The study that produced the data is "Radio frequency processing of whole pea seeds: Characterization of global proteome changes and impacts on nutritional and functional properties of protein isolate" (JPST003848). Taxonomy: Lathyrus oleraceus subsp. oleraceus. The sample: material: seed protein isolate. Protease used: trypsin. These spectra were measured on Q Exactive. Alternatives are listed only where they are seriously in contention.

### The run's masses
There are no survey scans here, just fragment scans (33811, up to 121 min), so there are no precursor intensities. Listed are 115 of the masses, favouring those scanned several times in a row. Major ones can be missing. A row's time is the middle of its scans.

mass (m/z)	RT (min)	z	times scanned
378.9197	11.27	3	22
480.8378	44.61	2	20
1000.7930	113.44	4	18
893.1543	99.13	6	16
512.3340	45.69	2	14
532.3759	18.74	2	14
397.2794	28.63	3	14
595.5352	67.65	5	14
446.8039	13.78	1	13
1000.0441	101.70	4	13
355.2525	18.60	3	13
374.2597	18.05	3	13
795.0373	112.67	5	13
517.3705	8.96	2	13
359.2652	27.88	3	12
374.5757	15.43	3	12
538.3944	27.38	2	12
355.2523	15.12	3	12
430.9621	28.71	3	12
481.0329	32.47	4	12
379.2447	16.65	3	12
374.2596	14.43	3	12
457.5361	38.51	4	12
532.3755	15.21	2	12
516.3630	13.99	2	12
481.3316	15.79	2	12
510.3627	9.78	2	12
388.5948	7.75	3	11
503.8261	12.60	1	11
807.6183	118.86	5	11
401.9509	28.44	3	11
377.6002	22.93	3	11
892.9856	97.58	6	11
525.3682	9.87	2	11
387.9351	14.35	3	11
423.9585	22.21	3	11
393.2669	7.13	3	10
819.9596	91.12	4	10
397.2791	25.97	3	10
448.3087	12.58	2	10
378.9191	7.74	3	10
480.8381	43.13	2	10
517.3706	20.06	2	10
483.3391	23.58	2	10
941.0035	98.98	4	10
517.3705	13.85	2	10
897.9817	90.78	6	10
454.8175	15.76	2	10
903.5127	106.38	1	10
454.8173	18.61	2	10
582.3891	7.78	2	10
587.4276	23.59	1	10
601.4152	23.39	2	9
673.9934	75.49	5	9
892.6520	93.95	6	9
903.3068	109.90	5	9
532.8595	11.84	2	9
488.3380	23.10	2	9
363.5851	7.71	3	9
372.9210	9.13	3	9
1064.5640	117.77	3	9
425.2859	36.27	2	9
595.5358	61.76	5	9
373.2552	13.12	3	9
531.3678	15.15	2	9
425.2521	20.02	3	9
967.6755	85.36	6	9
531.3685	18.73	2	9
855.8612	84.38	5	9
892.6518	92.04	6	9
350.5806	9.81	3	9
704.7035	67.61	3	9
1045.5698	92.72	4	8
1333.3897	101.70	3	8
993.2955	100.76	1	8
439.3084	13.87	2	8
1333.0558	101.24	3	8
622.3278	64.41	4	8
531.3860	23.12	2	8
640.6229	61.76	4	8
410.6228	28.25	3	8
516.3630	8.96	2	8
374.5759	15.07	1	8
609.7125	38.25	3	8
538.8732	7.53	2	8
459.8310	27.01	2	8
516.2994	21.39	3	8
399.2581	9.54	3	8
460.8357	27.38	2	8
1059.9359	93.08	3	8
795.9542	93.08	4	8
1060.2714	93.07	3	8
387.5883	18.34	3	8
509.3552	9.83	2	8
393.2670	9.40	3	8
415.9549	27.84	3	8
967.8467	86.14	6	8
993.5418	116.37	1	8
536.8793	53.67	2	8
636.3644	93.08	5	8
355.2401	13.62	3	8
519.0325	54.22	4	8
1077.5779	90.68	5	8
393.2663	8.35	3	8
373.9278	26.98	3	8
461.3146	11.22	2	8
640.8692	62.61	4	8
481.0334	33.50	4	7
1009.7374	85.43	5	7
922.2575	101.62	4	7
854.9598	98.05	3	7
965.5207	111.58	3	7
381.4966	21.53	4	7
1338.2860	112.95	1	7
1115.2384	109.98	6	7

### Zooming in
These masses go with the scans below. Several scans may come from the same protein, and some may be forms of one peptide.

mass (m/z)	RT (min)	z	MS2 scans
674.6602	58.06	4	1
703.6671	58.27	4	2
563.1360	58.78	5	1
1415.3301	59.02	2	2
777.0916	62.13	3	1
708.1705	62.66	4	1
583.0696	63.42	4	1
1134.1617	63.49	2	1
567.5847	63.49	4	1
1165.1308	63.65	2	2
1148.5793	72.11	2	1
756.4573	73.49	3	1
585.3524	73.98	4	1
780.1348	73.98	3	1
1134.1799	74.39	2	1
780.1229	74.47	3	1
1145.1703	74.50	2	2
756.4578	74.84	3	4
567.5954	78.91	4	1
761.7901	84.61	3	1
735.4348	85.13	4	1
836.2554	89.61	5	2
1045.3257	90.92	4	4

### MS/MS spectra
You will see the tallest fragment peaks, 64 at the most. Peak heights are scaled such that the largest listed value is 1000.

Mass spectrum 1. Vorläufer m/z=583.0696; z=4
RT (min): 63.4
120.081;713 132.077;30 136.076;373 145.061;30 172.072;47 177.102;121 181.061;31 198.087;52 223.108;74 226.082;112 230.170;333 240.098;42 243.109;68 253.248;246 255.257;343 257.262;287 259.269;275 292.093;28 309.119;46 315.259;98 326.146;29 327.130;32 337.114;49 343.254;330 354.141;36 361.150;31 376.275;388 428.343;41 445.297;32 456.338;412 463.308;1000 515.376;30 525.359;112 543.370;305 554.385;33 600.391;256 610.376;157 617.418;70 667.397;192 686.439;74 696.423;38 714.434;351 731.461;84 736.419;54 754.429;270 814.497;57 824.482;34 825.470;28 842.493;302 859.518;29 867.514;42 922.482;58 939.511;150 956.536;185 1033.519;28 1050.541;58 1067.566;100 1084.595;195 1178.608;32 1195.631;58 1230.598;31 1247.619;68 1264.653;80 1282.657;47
Identified fragments: 120.081 -> imm F; 136.076 -> imm Y; 145.061 -> int. SG; 172.072 -> int. GN; 230.170 -> tag ion; 243.109 -> int. NQ; 315.259 -> a(1); 343.254 -> b(1); 376.275 -> y(1); 428.343 -> a(2); 445.297 -> y(2)-H2O; 456.338 -> b(2); 463.308 -> y(2); 515.376 -> a(3); 525.359 -> b(3)-H2O; 543.370 -> b(3); 600.391 -> b(4); 610.376 -> y(3); 667.397 -> y(4); 686.439 -> a(5); 696.423 -> b(5)-H2O; 714.434 -> b(5); 736.419 -> y(5)-H2O; 754.429 -> y(5); 814.497 -> a(6); 824.482 -> b(6)-H2O; 825.470 -> b(6)-NH3; 842.493 -> b(6); 867.514 -> y(6); 939.511 -> b(7)-NH3; 956.536 -> b(7); 1067.566 -> b(8)-NH3; 1084.595 -> b(8); 1195.631 -> b(9)-NH3; 1282.657 -> b(10)-NH3
Top candidate: (tmt)-LLSGNQNQQSYLSGFSK(tmt), very high
From: a variant or close relative of Vicilin (P13918)

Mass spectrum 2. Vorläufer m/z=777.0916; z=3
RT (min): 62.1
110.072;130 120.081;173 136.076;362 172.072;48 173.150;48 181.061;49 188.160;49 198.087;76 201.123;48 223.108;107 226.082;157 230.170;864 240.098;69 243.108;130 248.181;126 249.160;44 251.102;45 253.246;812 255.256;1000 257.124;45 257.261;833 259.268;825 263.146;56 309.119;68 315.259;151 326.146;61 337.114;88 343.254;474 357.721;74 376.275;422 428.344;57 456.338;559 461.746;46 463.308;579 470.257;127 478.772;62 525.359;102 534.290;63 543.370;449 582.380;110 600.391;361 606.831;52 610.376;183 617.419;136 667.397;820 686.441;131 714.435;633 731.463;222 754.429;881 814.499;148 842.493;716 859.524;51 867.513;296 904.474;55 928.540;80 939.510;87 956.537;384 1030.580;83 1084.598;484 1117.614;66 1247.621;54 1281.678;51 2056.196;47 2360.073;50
Same neutral mass as scan 1, at another charge. Shared peaks include that scan's b(7), b(8), y(1), y(2), y(3), y(4), y(5) and y(6).
Identified fragments: 120.081 -> imm F; 136.076 -> imm Y; 172.072 -> int. GN; 201.123 -> int. LS; 223.108 -> int. SY-CO; 230.170 -> tag ion; 243.108 -> int. NQ; 251.102 -> int. SY; 257.124 -> int. QQ; 315.259 -> a(1); 343.254 -> b(1); 376.275 -> y(1); 428.344 -> a(2); 456.338 -> b(2); 463.308 -> y(2); 525.359 -> b(3)-H2O; 543.370 -> b(3); 582.380 -> b(4)-H2O; 600.391 -> b(4); 610.376 -> y(3); 667.397 -> y(4); 686.441 -> a(5); 714.435 -> b(5); 754.429 -> y(5); 814.499 -> a(6); 842.493 -> b(6); 867.513 -> y(6); 928.540 -> a(7); 939.510 -> b(7)-NH3; 956.537 -> b(7); 1030.580 -> y(7); 1084.598 -> b(8); 1117.614 -> y(8); 1281.678 -> b(10)-H2O
Top candidate: (tmt)-LLSGNQNQQSYLSGFSK(tmt), very high
From: a variant or close relative of Vicilin (P13918)

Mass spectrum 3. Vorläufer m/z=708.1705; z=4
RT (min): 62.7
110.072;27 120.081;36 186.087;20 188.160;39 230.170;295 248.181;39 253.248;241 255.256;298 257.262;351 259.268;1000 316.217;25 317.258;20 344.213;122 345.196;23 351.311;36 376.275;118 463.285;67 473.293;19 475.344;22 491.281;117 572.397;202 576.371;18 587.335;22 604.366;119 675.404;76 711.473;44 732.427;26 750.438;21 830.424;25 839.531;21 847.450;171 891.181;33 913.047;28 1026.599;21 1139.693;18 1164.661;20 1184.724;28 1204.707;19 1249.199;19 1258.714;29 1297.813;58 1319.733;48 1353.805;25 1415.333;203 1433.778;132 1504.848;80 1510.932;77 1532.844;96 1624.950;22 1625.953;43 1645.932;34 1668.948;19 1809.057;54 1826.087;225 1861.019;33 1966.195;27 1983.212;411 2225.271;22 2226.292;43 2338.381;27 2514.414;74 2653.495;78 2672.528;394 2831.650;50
Identified fragments: 120.081 -> imm F; 230.170 -> tag ion; 316.217 -> a(1); 344.213 -> b(1); 376.275 -> y(1); 463.285 -> a(2); 475.344 -> y(2); 491.281 -> b(2); 572.397 -> y(3); 576.371 -> a(3); 587.335 -> b(3)-NH3; 604.366 -> b(3); 675.404 -> b(4); 711.473 -> y(4)-NH3; 732.427 -> b(5); 830.424 -> b(6)-NH3; 839.531 -> y(5)-NH3; 847.450 -> b(6); 1184.724 -> y(8); 1204.707 -> b(7); 1297.813 -> y(9); 1319.733 -> b(8); 1415.333 -> precursor++; 1433.778 -> b(9); 1504.848 -> a(10); 1510.932 -> y(11); 1532.844 -> b(10); 1625.953 -> y(12); 1645.932 -> b(11); 1861.019 -> b(13); 1966.195 -> y(13)-NH3; 1983.212 -> y(13); 2226.292 -> y(16)
Top candidate: (tmt)-NFLAGDK(tmt)DNVISQIQRPVK(tmt), very high
From: a variant or close relative of Vicilin (P13918)

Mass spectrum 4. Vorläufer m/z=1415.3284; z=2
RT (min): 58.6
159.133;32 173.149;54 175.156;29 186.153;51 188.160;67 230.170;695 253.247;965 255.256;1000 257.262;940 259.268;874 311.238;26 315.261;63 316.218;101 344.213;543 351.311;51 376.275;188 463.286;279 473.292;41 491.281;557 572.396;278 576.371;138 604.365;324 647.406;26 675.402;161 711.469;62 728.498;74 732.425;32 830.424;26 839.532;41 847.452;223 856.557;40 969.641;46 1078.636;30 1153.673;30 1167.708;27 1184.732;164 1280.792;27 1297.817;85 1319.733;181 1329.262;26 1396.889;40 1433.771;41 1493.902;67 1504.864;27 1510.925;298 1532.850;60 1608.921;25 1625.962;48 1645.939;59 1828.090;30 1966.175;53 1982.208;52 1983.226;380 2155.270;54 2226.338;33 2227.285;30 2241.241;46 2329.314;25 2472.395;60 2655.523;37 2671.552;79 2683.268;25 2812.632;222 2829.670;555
The same neutral mass as scan 3, in a different charge state, but 4 min earlier. The peaks in common include scan 3's b(11), y(1), y(3), y(8), y(9), y(11), y(12) and y(13).
Identified fragments: 230.170 -> tag ion; 316.218 -> a(1); 344.213 -> b(1); 376.275 -> y(1); 463.286 -> a(2); 473.292 -> int. DK(tmt); 491.281 -> b(2); 572.396 -> y(3); 576.371 -> a(3); 604.365 -> b(3); 647.406 -> a(4); 675.402 -> b(4); 711.469 -> y(4)-NH3; 728.498 -> y(4); 732.425 -> b(5); 830.424 -> b(6)-NH3; 839.532 -> y(5)-NH3; 847.452 -> b(6); 856.557 -> y(5); 969.641 -> y(6); 1167.708 -> y(8)-NH3; 1184.732 -> y(8); 1280.792 -> y(9)-NH3; 1297.817 -> y(9); 1319.733 -> b(8); 1396.889 -> y(10); 1433.771 -> b(9); 1493.902 -> y(11)-NH3; 1510.925 -> y(11); 1532.850 -> b(10); 1608.921 -> y(12)-NH3; 1625.962 -> y(12); 1645.939 -> b(11); 1966.175 -> y(13)-NH3; 1983.226 -> y(13); 2155.270 -> y(15); 2241.241 -> b(16)-NH3; 2829.670 -> precursor
Top candidate: (tmt)-NFLAGDK(tmt)DNVISQIQRPVK(tmt), very high
From: a variant or close relative of Vicilin (P13918)

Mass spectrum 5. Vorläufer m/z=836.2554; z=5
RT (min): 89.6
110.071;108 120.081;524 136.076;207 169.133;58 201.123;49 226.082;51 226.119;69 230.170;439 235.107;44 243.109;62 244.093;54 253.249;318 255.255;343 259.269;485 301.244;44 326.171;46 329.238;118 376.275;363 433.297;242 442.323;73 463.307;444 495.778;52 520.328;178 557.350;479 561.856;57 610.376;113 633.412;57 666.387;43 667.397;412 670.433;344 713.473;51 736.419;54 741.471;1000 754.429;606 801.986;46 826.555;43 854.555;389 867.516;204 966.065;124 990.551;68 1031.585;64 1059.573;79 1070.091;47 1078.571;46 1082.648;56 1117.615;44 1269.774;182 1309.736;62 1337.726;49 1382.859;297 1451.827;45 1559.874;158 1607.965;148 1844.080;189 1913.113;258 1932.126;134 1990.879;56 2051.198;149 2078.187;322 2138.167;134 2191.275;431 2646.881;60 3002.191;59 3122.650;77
Against scan 2, the neutral mass is about 1847.99 Da heavier. Shared peaks include scan 2's y(1), y(2), y(3), y(4), y(5), y(6) and y(8). Shifted by that mass: that scan's b(1) to 2191.275 (b(18) here).
Identified fragments: 120.081 -> imm F; 136.076 -> imm Y; 201.123 -> int. LS; 230.170 -> tag ion; 235.107 -> int. SF; 243.109 -> int. NQ; 301.244 -> a(1); 329.238 -> b(1); 376.275 -> y(1); 442.323 -> b(2); 463.307 -> y(2); 557.350 -> b(3); 610.376 -> y(3); 667.397 -> y(4); 670.433 -> b(4); 713.473 -> a(5); 736.419 -> y(5)-H2O; 741.471 -> b(5); 754.429 -> y(5); 801.986 -> b(13)++; 826.555 -> a(6); 854.555 -> b(6); 867.516 -> y(6); 966.065 -> b(16)++; 1117.615 -> y(8); 1844.080 -> b(15); 1913.113 -> b(16)-H2O; 2078.187 -> b(17); 2191.275 -> b(18)
Top candidate: (tmt)-VLDLAIPVNRPGQLQSFLLSGNQNQQSYLSGFSK(tmt), high
From: a variant or close relative of Vicilin (P13918)

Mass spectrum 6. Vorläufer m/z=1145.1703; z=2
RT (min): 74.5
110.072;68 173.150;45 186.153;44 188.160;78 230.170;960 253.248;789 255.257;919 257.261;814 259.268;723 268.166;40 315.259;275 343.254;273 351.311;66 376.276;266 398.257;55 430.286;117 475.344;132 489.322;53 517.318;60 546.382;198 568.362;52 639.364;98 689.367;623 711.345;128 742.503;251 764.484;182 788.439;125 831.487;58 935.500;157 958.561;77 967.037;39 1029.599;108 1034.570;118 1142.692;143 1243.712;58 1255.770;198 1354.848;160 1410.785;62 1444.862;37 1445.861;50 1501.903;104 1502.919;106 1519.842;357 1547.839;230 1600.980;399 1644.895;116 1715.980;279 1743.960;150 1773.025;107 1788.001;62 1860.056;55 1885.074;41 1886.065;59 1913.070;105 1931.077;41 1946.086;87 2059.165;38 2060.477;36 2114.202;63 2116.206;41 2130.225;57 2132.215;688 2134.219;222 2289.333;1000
Identified fragments: none made
Top candidate: unassigned

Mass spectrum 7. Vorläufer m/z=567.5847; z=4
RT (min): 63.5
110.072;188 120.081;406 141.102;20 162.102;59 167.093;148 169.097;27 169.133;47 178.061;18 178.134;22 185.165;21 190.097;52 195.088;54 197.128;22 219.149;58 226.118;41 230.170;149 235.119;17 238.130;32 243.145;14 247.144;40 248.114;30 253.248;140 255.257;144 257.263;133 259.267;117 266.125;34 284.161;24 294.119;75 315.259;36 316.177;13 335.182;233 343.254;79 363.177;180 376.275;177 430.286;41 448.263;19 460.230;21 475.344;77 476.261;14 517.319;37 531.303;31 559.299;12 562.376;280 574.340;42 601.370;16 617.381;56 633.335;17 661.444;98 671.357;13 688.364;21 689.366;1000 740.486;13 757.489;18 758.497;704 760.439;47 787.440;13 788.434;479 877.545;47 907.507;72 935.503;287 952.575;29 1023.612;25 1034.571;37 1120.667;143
Identified fragments: 110.072 -> imm H; 120.081 -> imm F; 141.102 -> int. PA-CO; 167.093 -> int. GH-CO; 169.097 -> int. PA; 169.133 -> int. PV-CO; 195.088 -> int. GH; 197.128 -> int. PV; 219.149 -> int. VF-CO; 226.118 -> int. PAG; 230.170 -> tag ion; 235.119 -> int. HP; 247.144 -> int. VF; 266.125 -> int. AGH; 284.161 -> int. PVS; 315.259 -> a(1); 343.254 -> b(1); 363.177 -> int. PAGH; 376.275 -> y(1); 430.286 -> b(2); 460.230 -> int. PAGHP; 475.344 -> y(2); 517.319 -> b(3); 559.299 -> int. PAGHPV; 562.376 -> y(3); 574.340 -> b(4); 617.381 -> y(10)++; 661.444 -> y(4); 671.357 -> b(5)-H2O; 689.366 -> b(5); 740.486 -> y(5)-H2O; 758.497 -> y(5); 760.439 -> a(6); 788.434 -> b(6); 877.545 -> y(6)-H2O; 907.507 -> a(7); 935.503 -> b(7); 952.575 -> y(7); 1023.612 -> y(8); 1034.571 -> b(8); 1120.667 -> y(9)
Top candidate: (tmt)-LSSGDVFVIPAGHPVSVK(tmt), very high
From: a variant or close relative of Vicilin (P13918)

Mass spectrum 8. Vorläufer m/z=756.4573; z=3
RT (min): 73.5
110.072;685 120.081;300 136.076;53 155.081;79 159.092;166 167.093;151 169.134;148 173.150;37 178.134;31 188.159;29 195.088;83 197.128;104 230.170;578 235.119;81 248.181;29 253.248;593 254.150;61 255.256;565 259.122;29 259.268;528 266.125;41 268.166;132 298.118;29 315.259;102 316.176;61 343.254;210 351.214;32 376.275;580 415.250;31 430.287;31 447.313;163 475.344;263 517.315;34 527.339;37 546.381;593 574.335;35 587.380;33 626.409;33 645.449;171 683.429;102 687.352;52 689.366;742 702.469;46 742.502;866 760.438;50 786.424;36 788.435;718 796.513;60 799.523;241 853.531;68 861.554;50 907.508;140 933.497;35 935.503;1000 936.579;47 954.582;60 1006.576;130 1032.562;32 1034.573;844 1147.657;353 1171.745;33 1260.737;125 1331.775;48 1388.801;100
Identified fragments: 110.072 -> imm H; 120.081 -> imm F; 167.093 -> int. GH-CO; 169.134 -> int. PV-CO; 195.088 -> int. GH; 197.128 -> int. PV; 230.170 -> tag ion; 235.119 -> int. HP; 266.125 -> int. AGH; 268.166 -> int. PVA; 315.259 -> a(1); 343.254 -> b(1); 376.275 -> y(1); 430.287 -> b(2); 475.344 -> y(2); 517.315 -> b(3); 546.381 -> y(3); 574.335 -> b(4); 645.449 -> y(4); 689.366 -> b(5); 742.502 -> y(5); 760.438 -> a(6); 788.435 -> b(6); 907.508 -> a(7); 935.503 -> b(7); 936.579 -> y(7); 1006.576 -> a(8); 1034.573 -> b(8); 1147.657 -> b(9); 1260.737 -> b(10); 1331.775 -> b(11); 1388.801 -> b(12)
Top candidate: (tmt)-LSSGDVFVILAGHPVAVK(tmt), very high
From: a variant or close relative of Vicilin (P13918)

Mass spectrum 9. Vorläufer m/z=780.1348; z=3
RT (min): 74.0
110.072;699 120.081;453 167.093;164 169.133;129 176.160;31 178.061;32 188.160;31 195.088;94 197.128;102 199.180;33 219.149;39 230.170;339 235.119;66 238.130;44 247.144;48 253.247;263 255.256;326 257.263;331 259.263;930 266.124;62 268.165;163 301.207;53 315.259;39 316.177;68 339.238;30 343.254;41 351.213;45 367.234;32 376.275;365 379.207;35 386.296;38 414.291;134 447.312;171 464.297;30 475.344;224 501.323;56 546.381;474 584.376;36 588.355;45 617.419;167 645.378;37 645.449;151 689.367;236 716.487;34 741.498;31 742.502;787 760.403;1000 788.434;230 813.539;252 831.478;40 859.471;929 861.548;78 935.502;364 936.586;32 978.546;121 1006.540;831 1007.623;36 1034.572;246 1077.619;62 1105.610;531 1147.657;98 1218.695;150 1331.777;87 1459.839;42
Relative to scan 8, the neutral mass is about 71.03 Da heavier. The peaks in common include scan 8's b(1), b(5), b(6), b(7), b(8), b(9) and b(11). Shifted by that mass: scan 8's y(1) to 447.312 (y(2) here), y(2) to 546.381 (y(3) here), y(3) to 617.419 (y(4) here), y(4) to 716.487 (y(5) here), y(5) to 813.539 (y(6) here).
Identified fragments: 110.072 -> imm H; 120.081 -> imm F; 230.170 -> tag ion; 266.124 -> int. AGH; 268.165 -> int. PVA; 315.259 -> a(1); 343.254 -> b(1); 367.234 -> int. PVAV; 379.207 -> int. LAGH; 447.312 -> y(2); 546.381 -> y(3); 617.419 -> y(4); 689.367 -> b(5); 716.487 -> y(5); 788.434 -> b(6); 813.539 -> y(6); 935.502 -> b(7); 1007.623 -> y(8); 1034.572 -> b(8); 1147.657 -> b(9); 1331.777 -> b(11)
Top candidate: (tmt)-LSSGDVFVILAGHPVAVK(tmt)A, very high
From: a variant or close relative of Vicilin (P13918)

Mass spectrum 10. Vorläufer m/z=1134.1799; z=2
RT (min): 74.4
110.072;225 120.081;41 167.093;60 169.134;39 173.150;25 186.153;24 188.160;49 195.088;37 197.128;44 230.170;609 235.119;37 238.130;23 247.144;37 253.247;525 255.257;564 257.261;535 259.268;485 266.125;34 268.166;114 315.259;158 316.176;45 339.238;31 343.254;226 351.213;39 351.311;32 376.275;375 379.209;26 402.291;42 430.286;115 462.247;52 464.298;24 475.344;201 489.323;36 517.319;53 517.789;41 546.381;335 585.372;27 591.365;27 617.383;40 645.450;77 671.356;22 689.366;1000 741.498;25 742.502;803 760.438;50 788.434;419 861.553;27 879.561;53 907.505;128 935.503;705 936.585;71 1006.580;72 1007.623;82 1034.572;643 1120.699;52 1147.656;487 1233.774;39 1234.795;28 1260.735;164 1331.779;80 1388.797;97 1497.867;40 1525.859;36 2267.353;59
The same neutral mass as scan 8, in a different charge state. The peaks in common include that scan's b(11), b(12), y(1), y(2), y(3), y(4), y(5) and y(7).
Identified fragments: 110.072 -> imm H; 120.081 -> imm F; 167.093 -> int. GH-CO; 169.134 -> int. PV-CO; 195.088 -> int. GH; 197.128 -> int. PV; 230.170 -> tag ion; 235.119 -> int. HP; 247.144 -> int. VF; 266.125 -> int. AGH; 268.166 -> int. PVA; 315.259 -> a(1); 343.254 -> b(1); 376.275 -> y(1); 379.209 -> int. LAGH; 402.291 -> a(2); 430.286 -> b(2); 475.344 -> y(2); 489.323 -> a(3); 517.319 -> b(3); 546.381 -> y(3); 645.450 -> y(4); 671.356 -> b(5)-H2O; 689.366 -> b(5); 742.502 -> y(5); 760.438 -> a(6); 788.434 -> b(6); 879.561 -> y(6); 907.505 -> a(7); 935.503 -> b(7); 936.585 -> y(7); 1006.580 -> a(8); 1007.623 -> y(8); 1034.572 -> b(8); 1120.699 -> y(9); 1147.656 -> b(9); 1260.735 -> b(10); 1331.779 -> b(11); 1388.797 -> b(12); 1497.867 -> a(13); 1525.859 -> b(13); 2267.353 -> precursor
Top candidate: (tmt)-LSSGDVFVILAGHPVAVK(tmt), very high
From: a variant or close relative of Vicilin (P13918)

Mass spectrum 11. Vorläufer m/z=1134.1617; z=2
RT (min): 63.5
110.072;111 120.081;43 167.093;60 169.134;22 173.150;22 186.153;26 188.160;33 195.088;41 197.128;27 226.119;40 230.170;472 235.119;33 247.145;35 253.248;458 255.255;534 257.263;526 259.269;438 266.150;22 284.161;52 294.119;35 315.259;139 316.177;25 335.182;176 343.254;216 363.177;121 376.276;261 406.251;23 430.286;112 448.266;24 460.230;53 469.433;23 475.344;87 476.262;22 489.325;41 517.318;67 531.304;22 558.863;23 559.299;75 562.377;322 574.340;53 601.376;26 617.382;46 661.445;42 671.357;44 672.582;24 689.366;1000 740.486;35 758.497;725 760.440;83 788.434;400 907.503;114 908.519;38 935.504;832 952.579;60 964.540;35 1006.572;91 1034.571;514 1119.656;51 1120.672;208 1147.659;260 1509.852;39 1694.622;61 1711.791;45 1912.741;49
Same neutral mass as scan 7, in a different charge state and at about the same time. Recurring here: scan 7's y(1), y(2), y(3), y(4), y(5), y(7), y(9) and y(10)++.
Identified fragments: 110.072 -> imm H; 120.081 -> imm F; 167.093 -> int. GH-CO; 169.134 -> int. PV-CO; 195.088 -> int. GH; 197.128 -> int. PV; 226.119 -> int. PAG; 230.170 -> tag ion; 235.119 -> int. HP; 247.145 -> int. VF; 266.150 -> int. PVS-H2O; 284.161 -> int. PVS; 315.259 -> a(1); 343.254 -> b(1); 363.177 -> int. PAGH; 376.276 -> y(1); 430.286 -> b(2); 460.230 -> int. PAGHP; 475.344 -> y(2); 489.325 -> a(3); 517.318 -> b(3); 559.299 -> int. PAGHPV; 562.377 -> y(3); 574.340 -> b(4); 617.382 -> y(10)++; 661.445 -> y(4); 671.357 -> b(5)-H2O; 689.366 -> b(5); 740.486 -> y(5)-H2O; 758.497 -> y(5); 760.440 -> a(6); 788.434 -> b(6); 907.503 -> a(7); 935.504 -> b(7); 952.579 -> y(7); 1006.572 -> a(8); 1034.571 -> b(8); 1119.656 -> a(9); 1120.672 -> y(9); 1147.659 -> b(9)
Top candidate: (tmt)-LSSGDVFVIPAGHPVSVK(tmt), very high
From: a variant or close relative of Vicilin (P13918)

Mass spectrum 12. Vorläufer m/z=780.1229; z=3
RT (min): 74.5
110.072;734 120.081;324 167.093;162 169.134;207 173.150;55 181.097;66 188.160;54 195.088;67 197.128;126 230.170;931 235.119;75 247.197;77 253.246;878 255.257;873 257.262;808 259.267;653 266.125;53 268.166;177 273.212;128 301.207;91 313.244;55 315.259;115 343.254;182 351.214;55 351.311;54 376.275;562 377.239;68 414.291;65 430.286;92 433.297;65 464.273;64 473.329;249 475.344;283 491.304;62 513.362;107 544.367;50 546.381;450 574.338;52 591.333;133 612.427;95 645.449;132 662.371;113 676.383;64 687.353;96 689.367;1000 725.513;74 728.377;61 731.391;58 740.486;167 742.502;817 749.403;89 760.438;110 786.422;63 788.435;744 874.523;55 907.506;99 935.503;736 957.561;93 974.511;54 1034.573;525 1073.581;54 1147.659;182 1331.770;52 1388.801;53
Compared with scan 7, the neutral mass is about 71.04 Da heavier. Recurring here: scan 7's b(1), b(2), b(4), b(5), b(6), b(7) and b(8). Shifted by that mass: scan 7's y(2) to 546.381 (y(3) here).
Identified fragments: 110.072 -> imm H; 120.081 -> imm F; 230.170 -> tag ion; 266.125 -> int. AGH; 315.259 -> a(1); 343.254 -> b(1); 430.286 -> b(2); 544.367 -> int. SVK(tmt); 546.381 -> y(3); 574.338 -> b(4); 689.367 -> b(5); 740.486 -> int. PVSVK(tmt); 760.438 -> a(6); 788.435 -> b(6); 907.506 -> a(7); 935.503 -> b(7); 1034.573 -> b(8); 1147.659 -> b(9)
Top candidate: (tmt)-LSSGDVFVIPAGHPVSVK(tmt)A, very high
From: a variant or close relative of Vicilin (P13918)

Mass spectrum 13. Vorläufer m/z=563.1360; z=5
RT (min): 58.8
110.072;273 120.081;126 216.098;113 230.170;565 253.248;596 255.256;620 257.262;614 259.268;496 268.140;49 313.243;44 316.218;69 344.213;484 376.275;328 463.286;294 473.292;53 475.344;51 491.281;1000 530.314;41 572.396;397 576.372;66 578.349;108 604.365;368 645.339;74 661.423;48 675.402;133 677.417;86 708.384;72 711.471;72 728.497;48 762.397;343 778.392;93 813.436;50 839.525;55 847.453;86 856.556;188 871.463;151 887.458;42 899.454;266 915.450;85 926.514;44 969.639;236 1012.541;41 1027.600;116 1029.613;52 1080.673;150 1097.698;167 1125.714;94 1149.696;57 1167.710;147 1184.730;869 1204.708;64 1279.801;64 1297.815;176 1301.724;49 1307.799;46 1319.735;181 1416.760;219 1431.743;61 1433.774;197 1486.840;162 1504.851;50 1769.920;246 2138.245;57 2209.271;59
Identified fragments: none made
Top candidate: unknown

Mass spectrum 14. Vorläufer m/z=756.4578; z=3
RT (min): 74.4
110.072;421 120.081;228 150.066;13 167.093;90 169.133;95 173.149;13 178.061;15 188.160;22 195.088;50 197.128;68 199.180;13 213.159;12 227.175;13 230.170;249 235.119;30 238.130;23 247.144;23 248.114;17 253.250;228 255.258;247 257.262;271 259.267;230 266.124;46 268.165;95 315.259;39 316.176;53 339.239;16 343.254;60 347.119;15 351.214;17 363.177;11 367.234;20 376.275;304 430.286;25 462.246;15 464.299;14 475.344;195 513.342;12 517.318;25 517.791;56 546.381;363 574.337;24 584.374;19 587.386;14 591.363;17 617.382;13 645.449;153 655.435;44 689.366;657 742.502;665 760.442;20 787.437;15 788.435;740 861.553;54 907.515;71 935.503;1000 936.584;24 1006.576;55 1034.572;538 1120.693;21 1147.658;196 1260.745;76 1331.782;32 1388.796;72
Same precursor as scan 8. The peaks in common include that scan's b(11), b(12), y(1), y(2), y(3), y(4), y(5) and y(7).
Identified fragments: 110.072 -> imm H; 120.081 -> imm F; 167.093 -> int. GH-CO; 169.133 -> int. PV-CO; 195.088 -> int. GH; 197.128 -> int. PV; 199.180 -> int. IL-CO; 213.159 -> int. VI; 227.175 -> int. IL; 230.170 -> tag ion; 235.119 -> int. HP; 247.144 -> int. VF; 266.124 -> int. AGH; 268.165 -> int. PVA; 315.259 -> a(1); 343.254 -> b(1); 347.119 -> int. SSGD; 363.177 -> int. AGHP; 367.234 -> int. PVAV; 376.275 -> y(1); 430.286 -> b(2); 475.344 -> y(2); 517.318 -> b(3); 546.381 -> y(3); 574.337 -> b(4); 645.449 -> y(4); 689.366 -> b(5); 742.502 -> y(5); 760.442 -> a(6); 788.435 -> b(6); 935.503 -> b(7); 936.584 -> y(7); 1006.576 -> a(8); 1034.572 -> b(8); 1147.658 -> b(9); 1260.745 -> b(10); 1331.782 -> b(11); 1388.796 -> b(12)
Top candidate: (tmt)-LSSGDVFVILAGHPVAVK(tmt), very high
From: a variant or close relative of Vicilin (P13918)

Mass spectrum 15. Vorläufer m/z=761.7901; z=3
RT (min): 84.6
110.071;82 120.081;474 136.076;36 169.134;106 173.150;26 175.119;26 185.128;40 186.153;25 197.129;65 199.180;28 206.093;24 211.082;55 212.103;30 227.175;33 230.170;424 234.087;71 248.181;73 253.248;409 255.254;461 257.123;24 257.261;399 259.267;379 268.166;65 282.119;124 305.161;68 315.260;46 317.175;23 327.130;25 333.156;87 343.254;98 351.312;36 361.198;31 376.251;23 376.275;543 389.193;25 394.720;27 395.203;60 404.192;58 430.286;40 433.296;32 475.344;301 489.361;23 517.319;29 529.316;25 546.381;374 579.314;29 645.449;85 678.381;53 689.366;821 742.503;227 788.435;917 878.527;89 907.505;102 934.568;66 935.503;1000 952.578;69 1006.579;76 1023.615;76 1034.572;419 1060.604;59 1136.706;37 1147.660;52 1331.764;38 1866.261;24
Relative to scan 14, the neutral mass is about 16.00 Da heavier. The peaks in common include that scan's b(7), b(8), b(9), y(1), y(2), y(3), y(4) and y(5). Moved by the same mass: that scan's y(7) to 952.578.
Identified fragments: 110.071 -> imm H; 120.081 -> imm F; 169.134 -> int. PV-CO; 185.128 -> int. LA; 197.129 -> int. PV; 199.180 -> int. IL-CO; 211.082 -> int. GH(ox); 227.175 -> int. IL; 230.170 -> tag ion; 268.166 -> int. PVA; 282.119 -> int. AGH(ox); 315.260 -> a(1); 343.254 -> b(1); 376.275 -> y(1); 395.203 -> int. LAGH(ox); 430.286 -> b(2); 475.344 -> y(2); 517.319 -> b(3); 546.381 -> y(3); 645.449 -> y(4); 689.366 -> b(5); 742.503 -> y(5); 788.435 -> b(6); 878.527 -> y(6)-NH3; 907.505 -> a(7); 935.503 -> b(7); 952.578 -> y(7); 1006.579 -> y(8)-NH3; 1023.615 -> y(8); 1034.572 -> b(8); 1136.706 -> y(9); 1147.660 -> b(9)
Top candidate: (tmt)-LSSGDVFVILAGH(ox)PVAVK(tmt), moderate
From: a variant or close relative of Vicilin (P13918), if the peptide is right

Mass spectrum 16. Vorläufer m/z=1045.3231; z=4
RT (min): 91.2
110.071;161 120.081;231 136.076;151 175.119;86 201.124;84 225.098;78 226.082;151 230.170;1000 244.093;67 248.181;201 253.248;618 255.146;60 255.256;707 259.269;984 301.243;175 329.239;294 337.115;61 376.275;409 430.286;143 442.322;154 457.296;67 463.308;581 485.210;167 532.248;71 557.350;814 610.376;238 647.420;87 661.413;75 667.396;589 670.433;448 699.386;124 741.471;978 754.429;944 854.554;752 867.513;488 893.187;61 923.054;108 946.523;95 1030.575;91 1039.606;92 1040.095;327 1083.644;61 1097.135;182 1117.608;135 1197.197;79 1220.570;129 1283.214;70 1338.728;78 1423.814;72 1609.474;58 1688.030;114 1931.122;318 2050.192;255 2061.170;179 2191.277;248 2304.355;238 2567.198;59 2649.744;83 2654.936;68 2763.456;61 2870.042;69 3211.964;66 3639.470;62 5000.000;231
Identified fragments: 120.081 -> imm F; 136.076 -> imm Y; 201.124 -> int. LS; 230.170 -> tag ion; 301.243 -> a(1); 329.239 -> b(1); 376.275 -> y(1); 442.322 -> b(2); 463.308 -> y(2); 485.210 -> int. NQNQ; 557.350 -> b(3); 610.376 -> y(3); 667.396 -> y(4); 670.433 -> b(4); 741.471 -> b(5); 754.429 -> y(5); 854.554 -> b(6); 867.513 -> y(6); 1030.575 -> y(7); 1040.095 -> b(17)++; 1117.608 -> y(8); 2061.170 -> b(17)-H2O
Top candidate: (tmt)-VLDLAIPVN(deam)RPGQLQSFLLSGNQNQQSYLSGFSK(tmt), very low; alternatively (tmt)-VLDLAIPVNRPGQLQSFLLSGNQN(deam)QQSYLSGFSK(tmt), very low; alternatively (tmt)-VLDLAIPVNRPGQLQSFLLSGN(deam)QNQQSYLSGFSK(tmt), very low; alternatively (tmt)-VLDLAIPVNRPGQLQSFLLSGNQNQ(deam)QSYLSGFSK(tmt), very low
Localization is not certain.
From: a variant or close relative of Vicilin (P13918), if the peptide is right

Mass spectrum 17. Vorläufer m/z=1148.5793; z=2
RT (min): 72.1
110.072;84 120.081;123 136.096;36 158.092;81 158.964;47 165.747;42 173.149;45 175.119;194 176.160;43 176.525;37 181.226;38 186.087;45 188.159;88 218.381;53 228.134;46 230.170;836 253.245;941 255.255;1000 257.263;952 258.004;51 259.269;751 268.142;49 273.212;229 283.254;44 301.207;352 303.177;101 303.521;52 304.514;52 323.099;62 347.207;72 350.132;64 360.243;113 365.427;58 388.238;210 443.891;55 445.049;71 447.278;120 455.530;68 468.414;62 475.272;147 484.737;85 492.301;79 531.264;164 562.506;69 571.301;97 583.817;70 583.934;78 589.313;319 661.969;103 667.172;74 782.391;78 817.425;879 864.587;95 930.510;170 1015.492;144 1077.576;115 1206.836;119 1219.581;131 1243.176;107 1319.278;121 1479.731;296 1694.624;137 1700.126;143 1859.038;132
Identified fragments: 120.081 -> imm F; 158.092 -> y(1)-NH3; 175.119 -> y(1); 230.170 -> tag ion; 273.212 -> a(1); 301.207 -> b(1); 303.177 -> y(2); 360.243 -> a(2); 388.238 -> b(2); 447.278 -> a(3); 475.272 -> b(3); 531.264 -> y(4); 571.301 -> b(4)-H2O; 589.313 -> b(4); 817.425 -> b(6); 930.510 -> b(7); 1015.492 -> y(9); 1077.576 -> b(8); 1219.581 -> y(11); 1479.731 -> y(13)
Top candidate: (tmt)-ASSNLDLFGFGINAENNQR, very high
From: a variant or close relative of Vicilin (P13918)

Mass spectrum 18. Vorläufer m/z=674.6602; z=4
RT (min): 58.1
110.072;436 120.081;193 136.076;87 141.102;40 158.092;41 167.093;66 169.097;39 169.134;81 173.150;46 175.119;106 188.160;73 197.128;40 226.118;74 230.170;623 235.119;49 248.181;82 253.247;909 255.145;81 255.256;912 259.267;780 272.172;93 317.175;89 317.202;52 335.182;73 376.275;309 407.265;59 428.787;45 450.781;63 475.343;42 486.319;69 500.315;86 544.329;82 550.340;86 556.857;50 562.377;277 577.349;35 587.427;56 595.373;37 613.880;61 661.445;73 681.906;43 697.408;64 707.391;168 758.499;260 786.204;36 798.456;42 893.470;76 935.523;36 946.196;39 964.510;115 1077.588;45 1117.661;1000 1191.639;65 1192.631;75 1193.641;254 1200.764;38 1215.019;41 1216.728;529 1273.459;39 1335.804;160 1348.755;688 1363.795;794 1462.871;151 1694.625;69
Against scan 7, this peptide measures about 428.30 Da heavier. Shared peaks include scan 7's y(1), y(2), y(3), y(4) and y(5). Shifted by that mass: that scan's b(5) to 1117.661 (b(7) here), b(6) to 1216.728 (b(8) here), b(7) to 1363.795 (b(9) here), b(8) to 1462.871 (b(10) here).
Identified fragments: 110.072 -> imm H; 120.081 -> imm F; 226.118 -> int. PAG; 230.170 -> tag ion; 376.275 -> y(1); 475.343 -> y(2); 562.377 -> y(3); 661.445 -> y(4); 758.499 -> y(5); 1117.661 -> b(7); 1216.728 -> b(8); 1335.804 -> a(9); 1363.795 -> b(9); 1462.871 -> b(10)
Top candidate: (tmt)-AK(tmt)LSSGDVFVIPAGHPVSVK(tmt), high
From: a variant or close relative of Vicilin (P13918)

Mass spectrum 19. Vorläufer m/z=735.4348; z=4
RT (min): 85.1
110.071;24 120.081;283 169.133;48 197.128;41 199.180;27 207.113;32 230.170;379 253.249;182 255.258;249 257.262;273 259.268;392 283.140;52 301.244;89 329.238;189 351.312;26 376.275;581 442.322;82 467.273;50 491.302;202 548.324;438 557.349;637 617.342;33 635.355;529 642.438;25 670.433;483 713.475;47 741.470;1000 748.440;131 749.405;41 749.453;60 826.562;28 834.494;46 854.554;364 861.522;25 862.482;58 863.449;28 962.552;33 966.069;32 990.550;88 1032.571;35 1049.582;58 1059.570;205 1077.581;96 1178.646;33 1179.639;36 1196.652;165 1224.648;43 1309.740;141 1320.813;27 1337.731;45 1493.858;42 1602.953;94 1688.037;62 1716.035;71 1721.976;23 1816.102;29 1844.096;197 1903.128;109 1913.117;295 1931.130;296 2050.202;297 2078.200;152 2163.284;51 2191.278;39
Identified fragments: 120.081 -> imm F; 169.133 -> int. PV-CO; 197.128 -> int. PV; 230.170 -> tag ion; 283.140 -> int. PGQ; 301.244 -> a(1); 329.238 -> b(1); 376.275 -> y(1); 442.322 -> b(2); 467.273 -> int. PVNR; 491.302 -> y(2); 548.324 -> y(3); 557.349 -> b(3); 617.342 -> y(4)-H2O; 635.355 -> y(4); 642.438 -> a(4); 670.433 -> b(4); 713.475 -> a(5); 741.470 -> b(5); 748.440 -> y(5); 826.562 -> a(6); 854.554 -> b(6); 861.522 -> y(6); 966.069 -> b(16)++; 1320.813 -> b(10); 1602.953 -> b(13); 1688.037 -> a(14); 1716.035 -> b(14); 1816.102 -> a(15); 1844.096 -> b(15); 1903.128 -> a(16); 1913.117 -> b(16)-H2O; 1931.130 -> b(16); 2050.202 -> a(17); 2078.200 -> b(17); 2163.284 -> a(18); 2191.278 -> b(18)
Top candidate: (tmt)-VLDLAIPVNRPGQLQSFLLSGN(deam)K(tmt), very high
From: a variant or close relative of Vicilin (P13918)

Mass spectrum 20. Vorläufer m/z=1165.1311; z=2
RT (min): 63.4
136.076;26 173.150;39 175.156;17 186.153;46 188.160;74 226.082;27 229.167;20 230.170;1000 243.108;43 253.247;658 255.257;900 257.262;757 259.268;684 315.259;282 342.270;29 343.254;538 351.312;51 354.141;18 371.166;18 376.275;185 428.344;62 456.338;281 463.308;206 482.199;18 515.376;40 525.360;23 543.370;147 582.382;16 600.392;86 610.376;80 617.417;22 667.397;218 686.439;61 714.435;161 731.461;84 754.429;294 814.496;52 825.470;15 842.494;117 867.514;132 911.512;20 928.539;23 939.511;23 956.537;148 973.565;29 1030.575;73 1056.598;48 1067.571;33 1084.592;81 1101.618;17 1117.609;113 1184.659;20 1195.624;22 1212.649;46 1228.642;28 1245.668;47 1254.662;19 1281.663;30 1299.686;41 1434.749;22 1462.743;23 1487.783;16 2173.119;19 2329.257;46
The same neutral mass as scan 1, in a different charge state and at about the same time. Recurring here: scan 1's b(7), b(8), y(1), y(2), y(3), y(4), y(5) and y(6).
Identified fragments: 136.076 -> imm Y; 230.170 -> tag ion; 243.108 -> int. NQ; 315.259 -> a(1); 343.254 -> b(1); 371.166 -> int. QNQ; 376.275 -> y(1); 428.344 -> a(2); 456.338 -> b(2); 463.308 -> y(2); 515.376 -> a(3); 525.360 -> b(3)-H2O; 543.370 -> b(3); 582.382 -> b(4)-H2O; 600.392 -> b(4); 610.376 -> y(3); 667.397 -> y(4); 686.439 -> a(5); 714.435 -> b(5); 754.429 -> y(5); 814.496 -> a(6); 825.470 -> b(6)-NH3; 842.494 -> b(6); 867.514 -> y(6); 928.539 -> a(7); 939.511 -> b(7)-NH3; 956.537 -> b(7); 1030.575 -> y(7); 1056.598 -> a(8); 1067.571 -> b(8)-NH3; 1084.592 -> b(8); 1117.609 -> y(8); 1184.659 -> a(9); 1195.624 -> b(9)-NH3; 1212.649 -> b(9); 1228.642 -> y(9)-NH3; 1245.668 -> y(9); 1299.686 -> b(10); 1434.749 -> a(11); 1462.743 -> b(11); 2329.257 -> precursor
Top candidate: (tmt)-LLSGNQNQQSYLSGFSK(tmt), very high
From: a variant or close relative of Vicilin (P13918)

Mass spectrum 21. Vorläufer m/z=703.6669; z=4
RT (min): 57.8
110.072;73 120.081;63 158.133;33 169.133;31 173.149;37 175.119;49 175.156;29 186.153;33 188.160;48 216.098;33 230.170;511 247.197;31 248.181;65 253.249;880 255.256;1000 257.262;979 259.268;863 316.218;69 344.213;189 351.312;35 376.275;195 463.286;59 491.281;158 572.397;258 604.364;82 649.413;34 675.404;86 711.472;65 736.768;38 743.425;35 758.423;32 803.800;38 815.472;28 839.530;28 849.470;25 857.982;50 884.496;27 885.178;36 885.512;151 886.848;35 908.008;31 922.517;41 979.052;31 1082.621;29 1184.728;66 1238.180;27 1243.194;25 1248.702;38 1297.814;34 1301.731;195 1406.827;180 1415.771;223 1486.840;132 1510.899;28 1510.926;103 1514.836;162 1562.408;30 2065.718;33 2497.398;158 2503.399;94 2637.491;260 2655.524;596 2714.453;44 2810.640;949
Identified fragments: 120.081 -> imm F; 230.170 -> tag ion; 316.218 -> a(1); 344.213 -> b(1); 376.275 -> y(1); 463.286 -> a(2); 491.281 -> b(2); 572.397 -> y(3); 604.364 -> b(3); 649.413 -> y(9)++; 675.404 -> b(4); 711.472 -> y(4)-NH3; 736.768 -> y(16)+++; 839.530 -> y(5)-NH3; 849.470 -> b(12)-NH3++; 857.982 -> b(12)++; 1184.728 -> y(8); 1297.814 -> y(9); 1301.731 -> b(8); 1415.771 -> b(9); 1486.840 -> a(10); 1510.926 -> y(11); 1514.836 -> b(10)
Top candidate: (tmt)-NFLAGD(-h2o)K(tmt)DNVISQIQRPVK(tmt), low; alternatively (tmt)-NFLAGDK(tmt)D(-h2o)NVISQIQRPVK(tmt), low
Localization is not certain.
From: a variant or close relative of Vicilin (P13918)

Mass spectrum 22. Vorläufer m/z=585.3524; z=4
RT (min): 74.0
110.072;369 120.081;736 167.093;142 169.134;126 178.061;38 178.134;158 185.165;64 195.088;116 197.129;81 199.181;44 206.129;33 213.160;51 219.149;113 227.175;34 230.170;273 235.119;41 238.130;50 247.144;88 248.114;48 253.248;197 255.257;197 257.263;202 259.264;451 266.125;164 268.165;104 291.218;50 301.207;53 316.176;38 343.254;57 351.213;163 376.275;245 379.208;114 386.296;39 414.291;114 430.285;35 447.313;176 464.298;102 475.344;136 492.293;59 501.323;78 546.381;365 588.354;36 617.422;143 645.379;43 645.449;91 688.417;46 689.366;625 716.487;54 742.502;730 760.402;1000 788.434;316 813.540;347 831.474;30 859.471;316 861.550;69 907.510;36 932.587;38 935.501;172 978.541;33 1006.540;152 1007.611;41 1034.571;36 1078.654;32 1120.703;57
The same neutral mass as scan 9, in a different charge state and at about the same time. Recurring here: scan 9's b(7), b(8), y(2), y(3), y(4), y(5), y(6) and y(8).
Identified fragments: 110.072 -> imm H; 120.081 -> imm F; 230.170 -> tag ion; 266.125 -> int. AGH; 268.165 -> int. PVA; 343.254 -> b(1); 379.208 -> int. LAGH; 430.285 -> b(2); 447.313 -> y(2); 546.381 -> y(3); 617.422 -> y(4); 689.366 -> b(5); 716.487 -> y(5); 788.434 -> b(6); 813.540 -> y(6); 907.510 -> a(7); 935.501 -> b(7); 1007.611 -> y(8); 1034.571 -> b(8); 1078.654 -> y(9)
Top candidate: (tmt)-LSSGDVFVILAGHPVAVK(tmt)A, very high
From: a variant or close relative of Vicilin (P13918)

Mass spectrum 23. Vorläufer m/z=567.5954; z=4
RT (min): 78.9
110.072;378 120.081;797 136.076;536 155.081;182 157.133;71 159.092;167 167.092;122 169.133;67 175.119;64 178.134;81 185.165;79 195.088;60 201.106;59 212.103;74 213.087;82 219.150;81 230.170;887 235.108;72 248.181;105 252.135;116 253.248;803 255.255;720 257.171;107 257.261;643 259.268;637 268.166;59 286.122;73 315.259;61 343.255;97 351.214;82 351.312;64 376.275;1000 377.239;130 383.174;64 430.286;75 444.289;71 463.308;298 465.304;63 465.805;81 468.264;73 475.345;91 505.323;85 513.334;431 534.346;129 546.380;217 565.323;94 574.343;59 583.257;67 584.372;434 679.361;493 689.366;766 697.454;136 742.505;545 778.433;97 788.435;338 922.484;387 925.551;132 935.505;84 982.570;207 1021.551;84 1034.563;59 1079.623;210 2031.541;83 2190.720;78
Same neutral mass as scan 14, in a different charge state, but 5 min later. The peaks in common include that scan's b(5), b(6), b(7), b(8), y(1), y(2), y(3) and y(5).
Identified fragments: 110.072 -> imm H; 120.081 -> imm F; 230.170 -> tag ion; 268.166 -> int. PVA; 315.259 -> a(1); 343.255 -> b(1); 376.275 -> y(1); 430.286 -> b(2); 475.345 -> y(2); 546.380 -> y(3); 574.343 -> b(4); 689.366 -> b(5); 742.505 -> y(5); 788.435 -> b(6); 935.505 -> b(7); 1034.563 -> b(8)
Top candidate: (tmt)-LSSGDVFVILAGHPVAVK(tmt), very high
From: a variant or close relative of Vicilin (P13918)

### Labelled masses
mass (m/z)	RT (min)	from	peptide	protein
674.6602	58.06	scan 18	(tmt)-AK(tmt)LSSGDVFVIPAGHPVSVK(tmt)	a variant or close relative of Vicilin (P13918)
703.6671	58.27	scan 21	(tmt)-NFLAGD(-h2o)K(tmt)DNVISQIQRPVK(tmt) (site uncertain)	a variant or close relative of Vicilin (P13918)
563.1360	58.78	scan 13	not assigned	-
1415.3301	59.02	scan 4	(tmt)-NFLAGDK(tmt)DNVISQIQRPVK(tmt)	a variant or close relative of Vicilin (P13918)
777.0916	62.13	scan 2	(tmt)-LLSGNQNQQSYLSGFSK(tmt)	a variant or close relative of Vicilin (P13918)
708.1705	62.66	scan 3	(tmt)-NFLAGDK(tmt)DNVISQIQRPVK(tmt)	a variant or close relative of Vicilin (P13918)
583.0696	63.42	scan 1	(tmt)-LLSGNQNQQSYLSGFSK(tmt)	a variant or close relative of Vicilin (P13918)
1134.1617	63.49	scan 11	(tmt)-LSSGDVFVIPAGHPVSVK(tmt)	a variant or close relative of Vicilin (P13918)
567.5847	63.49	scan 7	(tmt)-LSSGDVFVIPAGHPVSVK(tmt)	a variant or close relative of Vicilin (P13918)
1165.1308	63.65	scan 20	(tmt)-LLSGNQNQQSYLSGFSK(tmt)	a variant or close relative of Vicilin (P13918)
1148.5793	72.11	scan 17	(tmt)-ASSNLDLFGFGINAENNQR	a variant or close relative of Vicilin (P13918)
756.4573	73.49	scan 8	(tmt)-LSSGDVFVILAGHPVAVK(tmt)	a variant or close relative of Vicilin (P13918)
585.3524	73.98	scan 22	(tmt)-LSSGDVFVILAGHPVAVK(tmt)A	a variant or close relative of Vicilin (P13918)
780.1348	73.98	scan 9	(tmt)-LSSGDVFVILAGHPVAVK(tmt)A	a variant or close relative of Vicilin (P13918)
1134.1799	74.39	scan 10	(tmt)-LSSGDVFVILAGHPVAVK(tmt)	a variant or close relative of Vicilin (P13918)
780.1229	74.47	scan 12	(tmt)-LSSGDVFVIPAGHPVSVK(tmt)A	a variant or close relative of Vicilin (P13918)
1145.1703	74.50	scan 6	not assigned	-
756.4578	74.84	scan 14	(tmt)-LSSGDVFVILAGHPVAVK(tmt)	a variant or close relative of Vicilin (P13918)
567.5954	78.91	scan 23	(tmt)-LSSGDVFVILAGHPVAVK(tmt)	a variant or close relative of Vicilin (P13918)
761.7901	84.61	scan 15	(tmt)-LSSGDVFVILAGH(ox)PVAVK(tmt) (uncertain)	a variant or close relative of Vicilin (P13918), if the peptide is right
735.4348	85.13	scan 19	(tmt)-VLDLAIPVNRPGQLQSFLLSGN(deam)K(tmt)	a variant or close relative of Vicilin (P13918)
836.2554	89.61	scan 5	(tmt)-VLDLAIPVNRPGQLQSFLLSGNQNQQSYLSGFSK(tmt)	a variant or close relative of Vicilin (P13918)
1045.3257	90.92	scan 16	(tmt)-VLDLAIPVN(deam)RPGQLQSFLLSGNQNQQSYLSGFSK(tmt) (only a guess)	a variant or close relative of Vicilin (P13918), if the peptide is right

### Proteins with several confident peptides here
- Scans 1, 2, 3, 4, 5, 7, 8, 9, 10, 11, 12, 14, 17, 18, 19, 20, 21, 22 and 23: 10 peptides of Vicilin (P13918) or of its close relatives. Scans 15 and 16 may belong here too.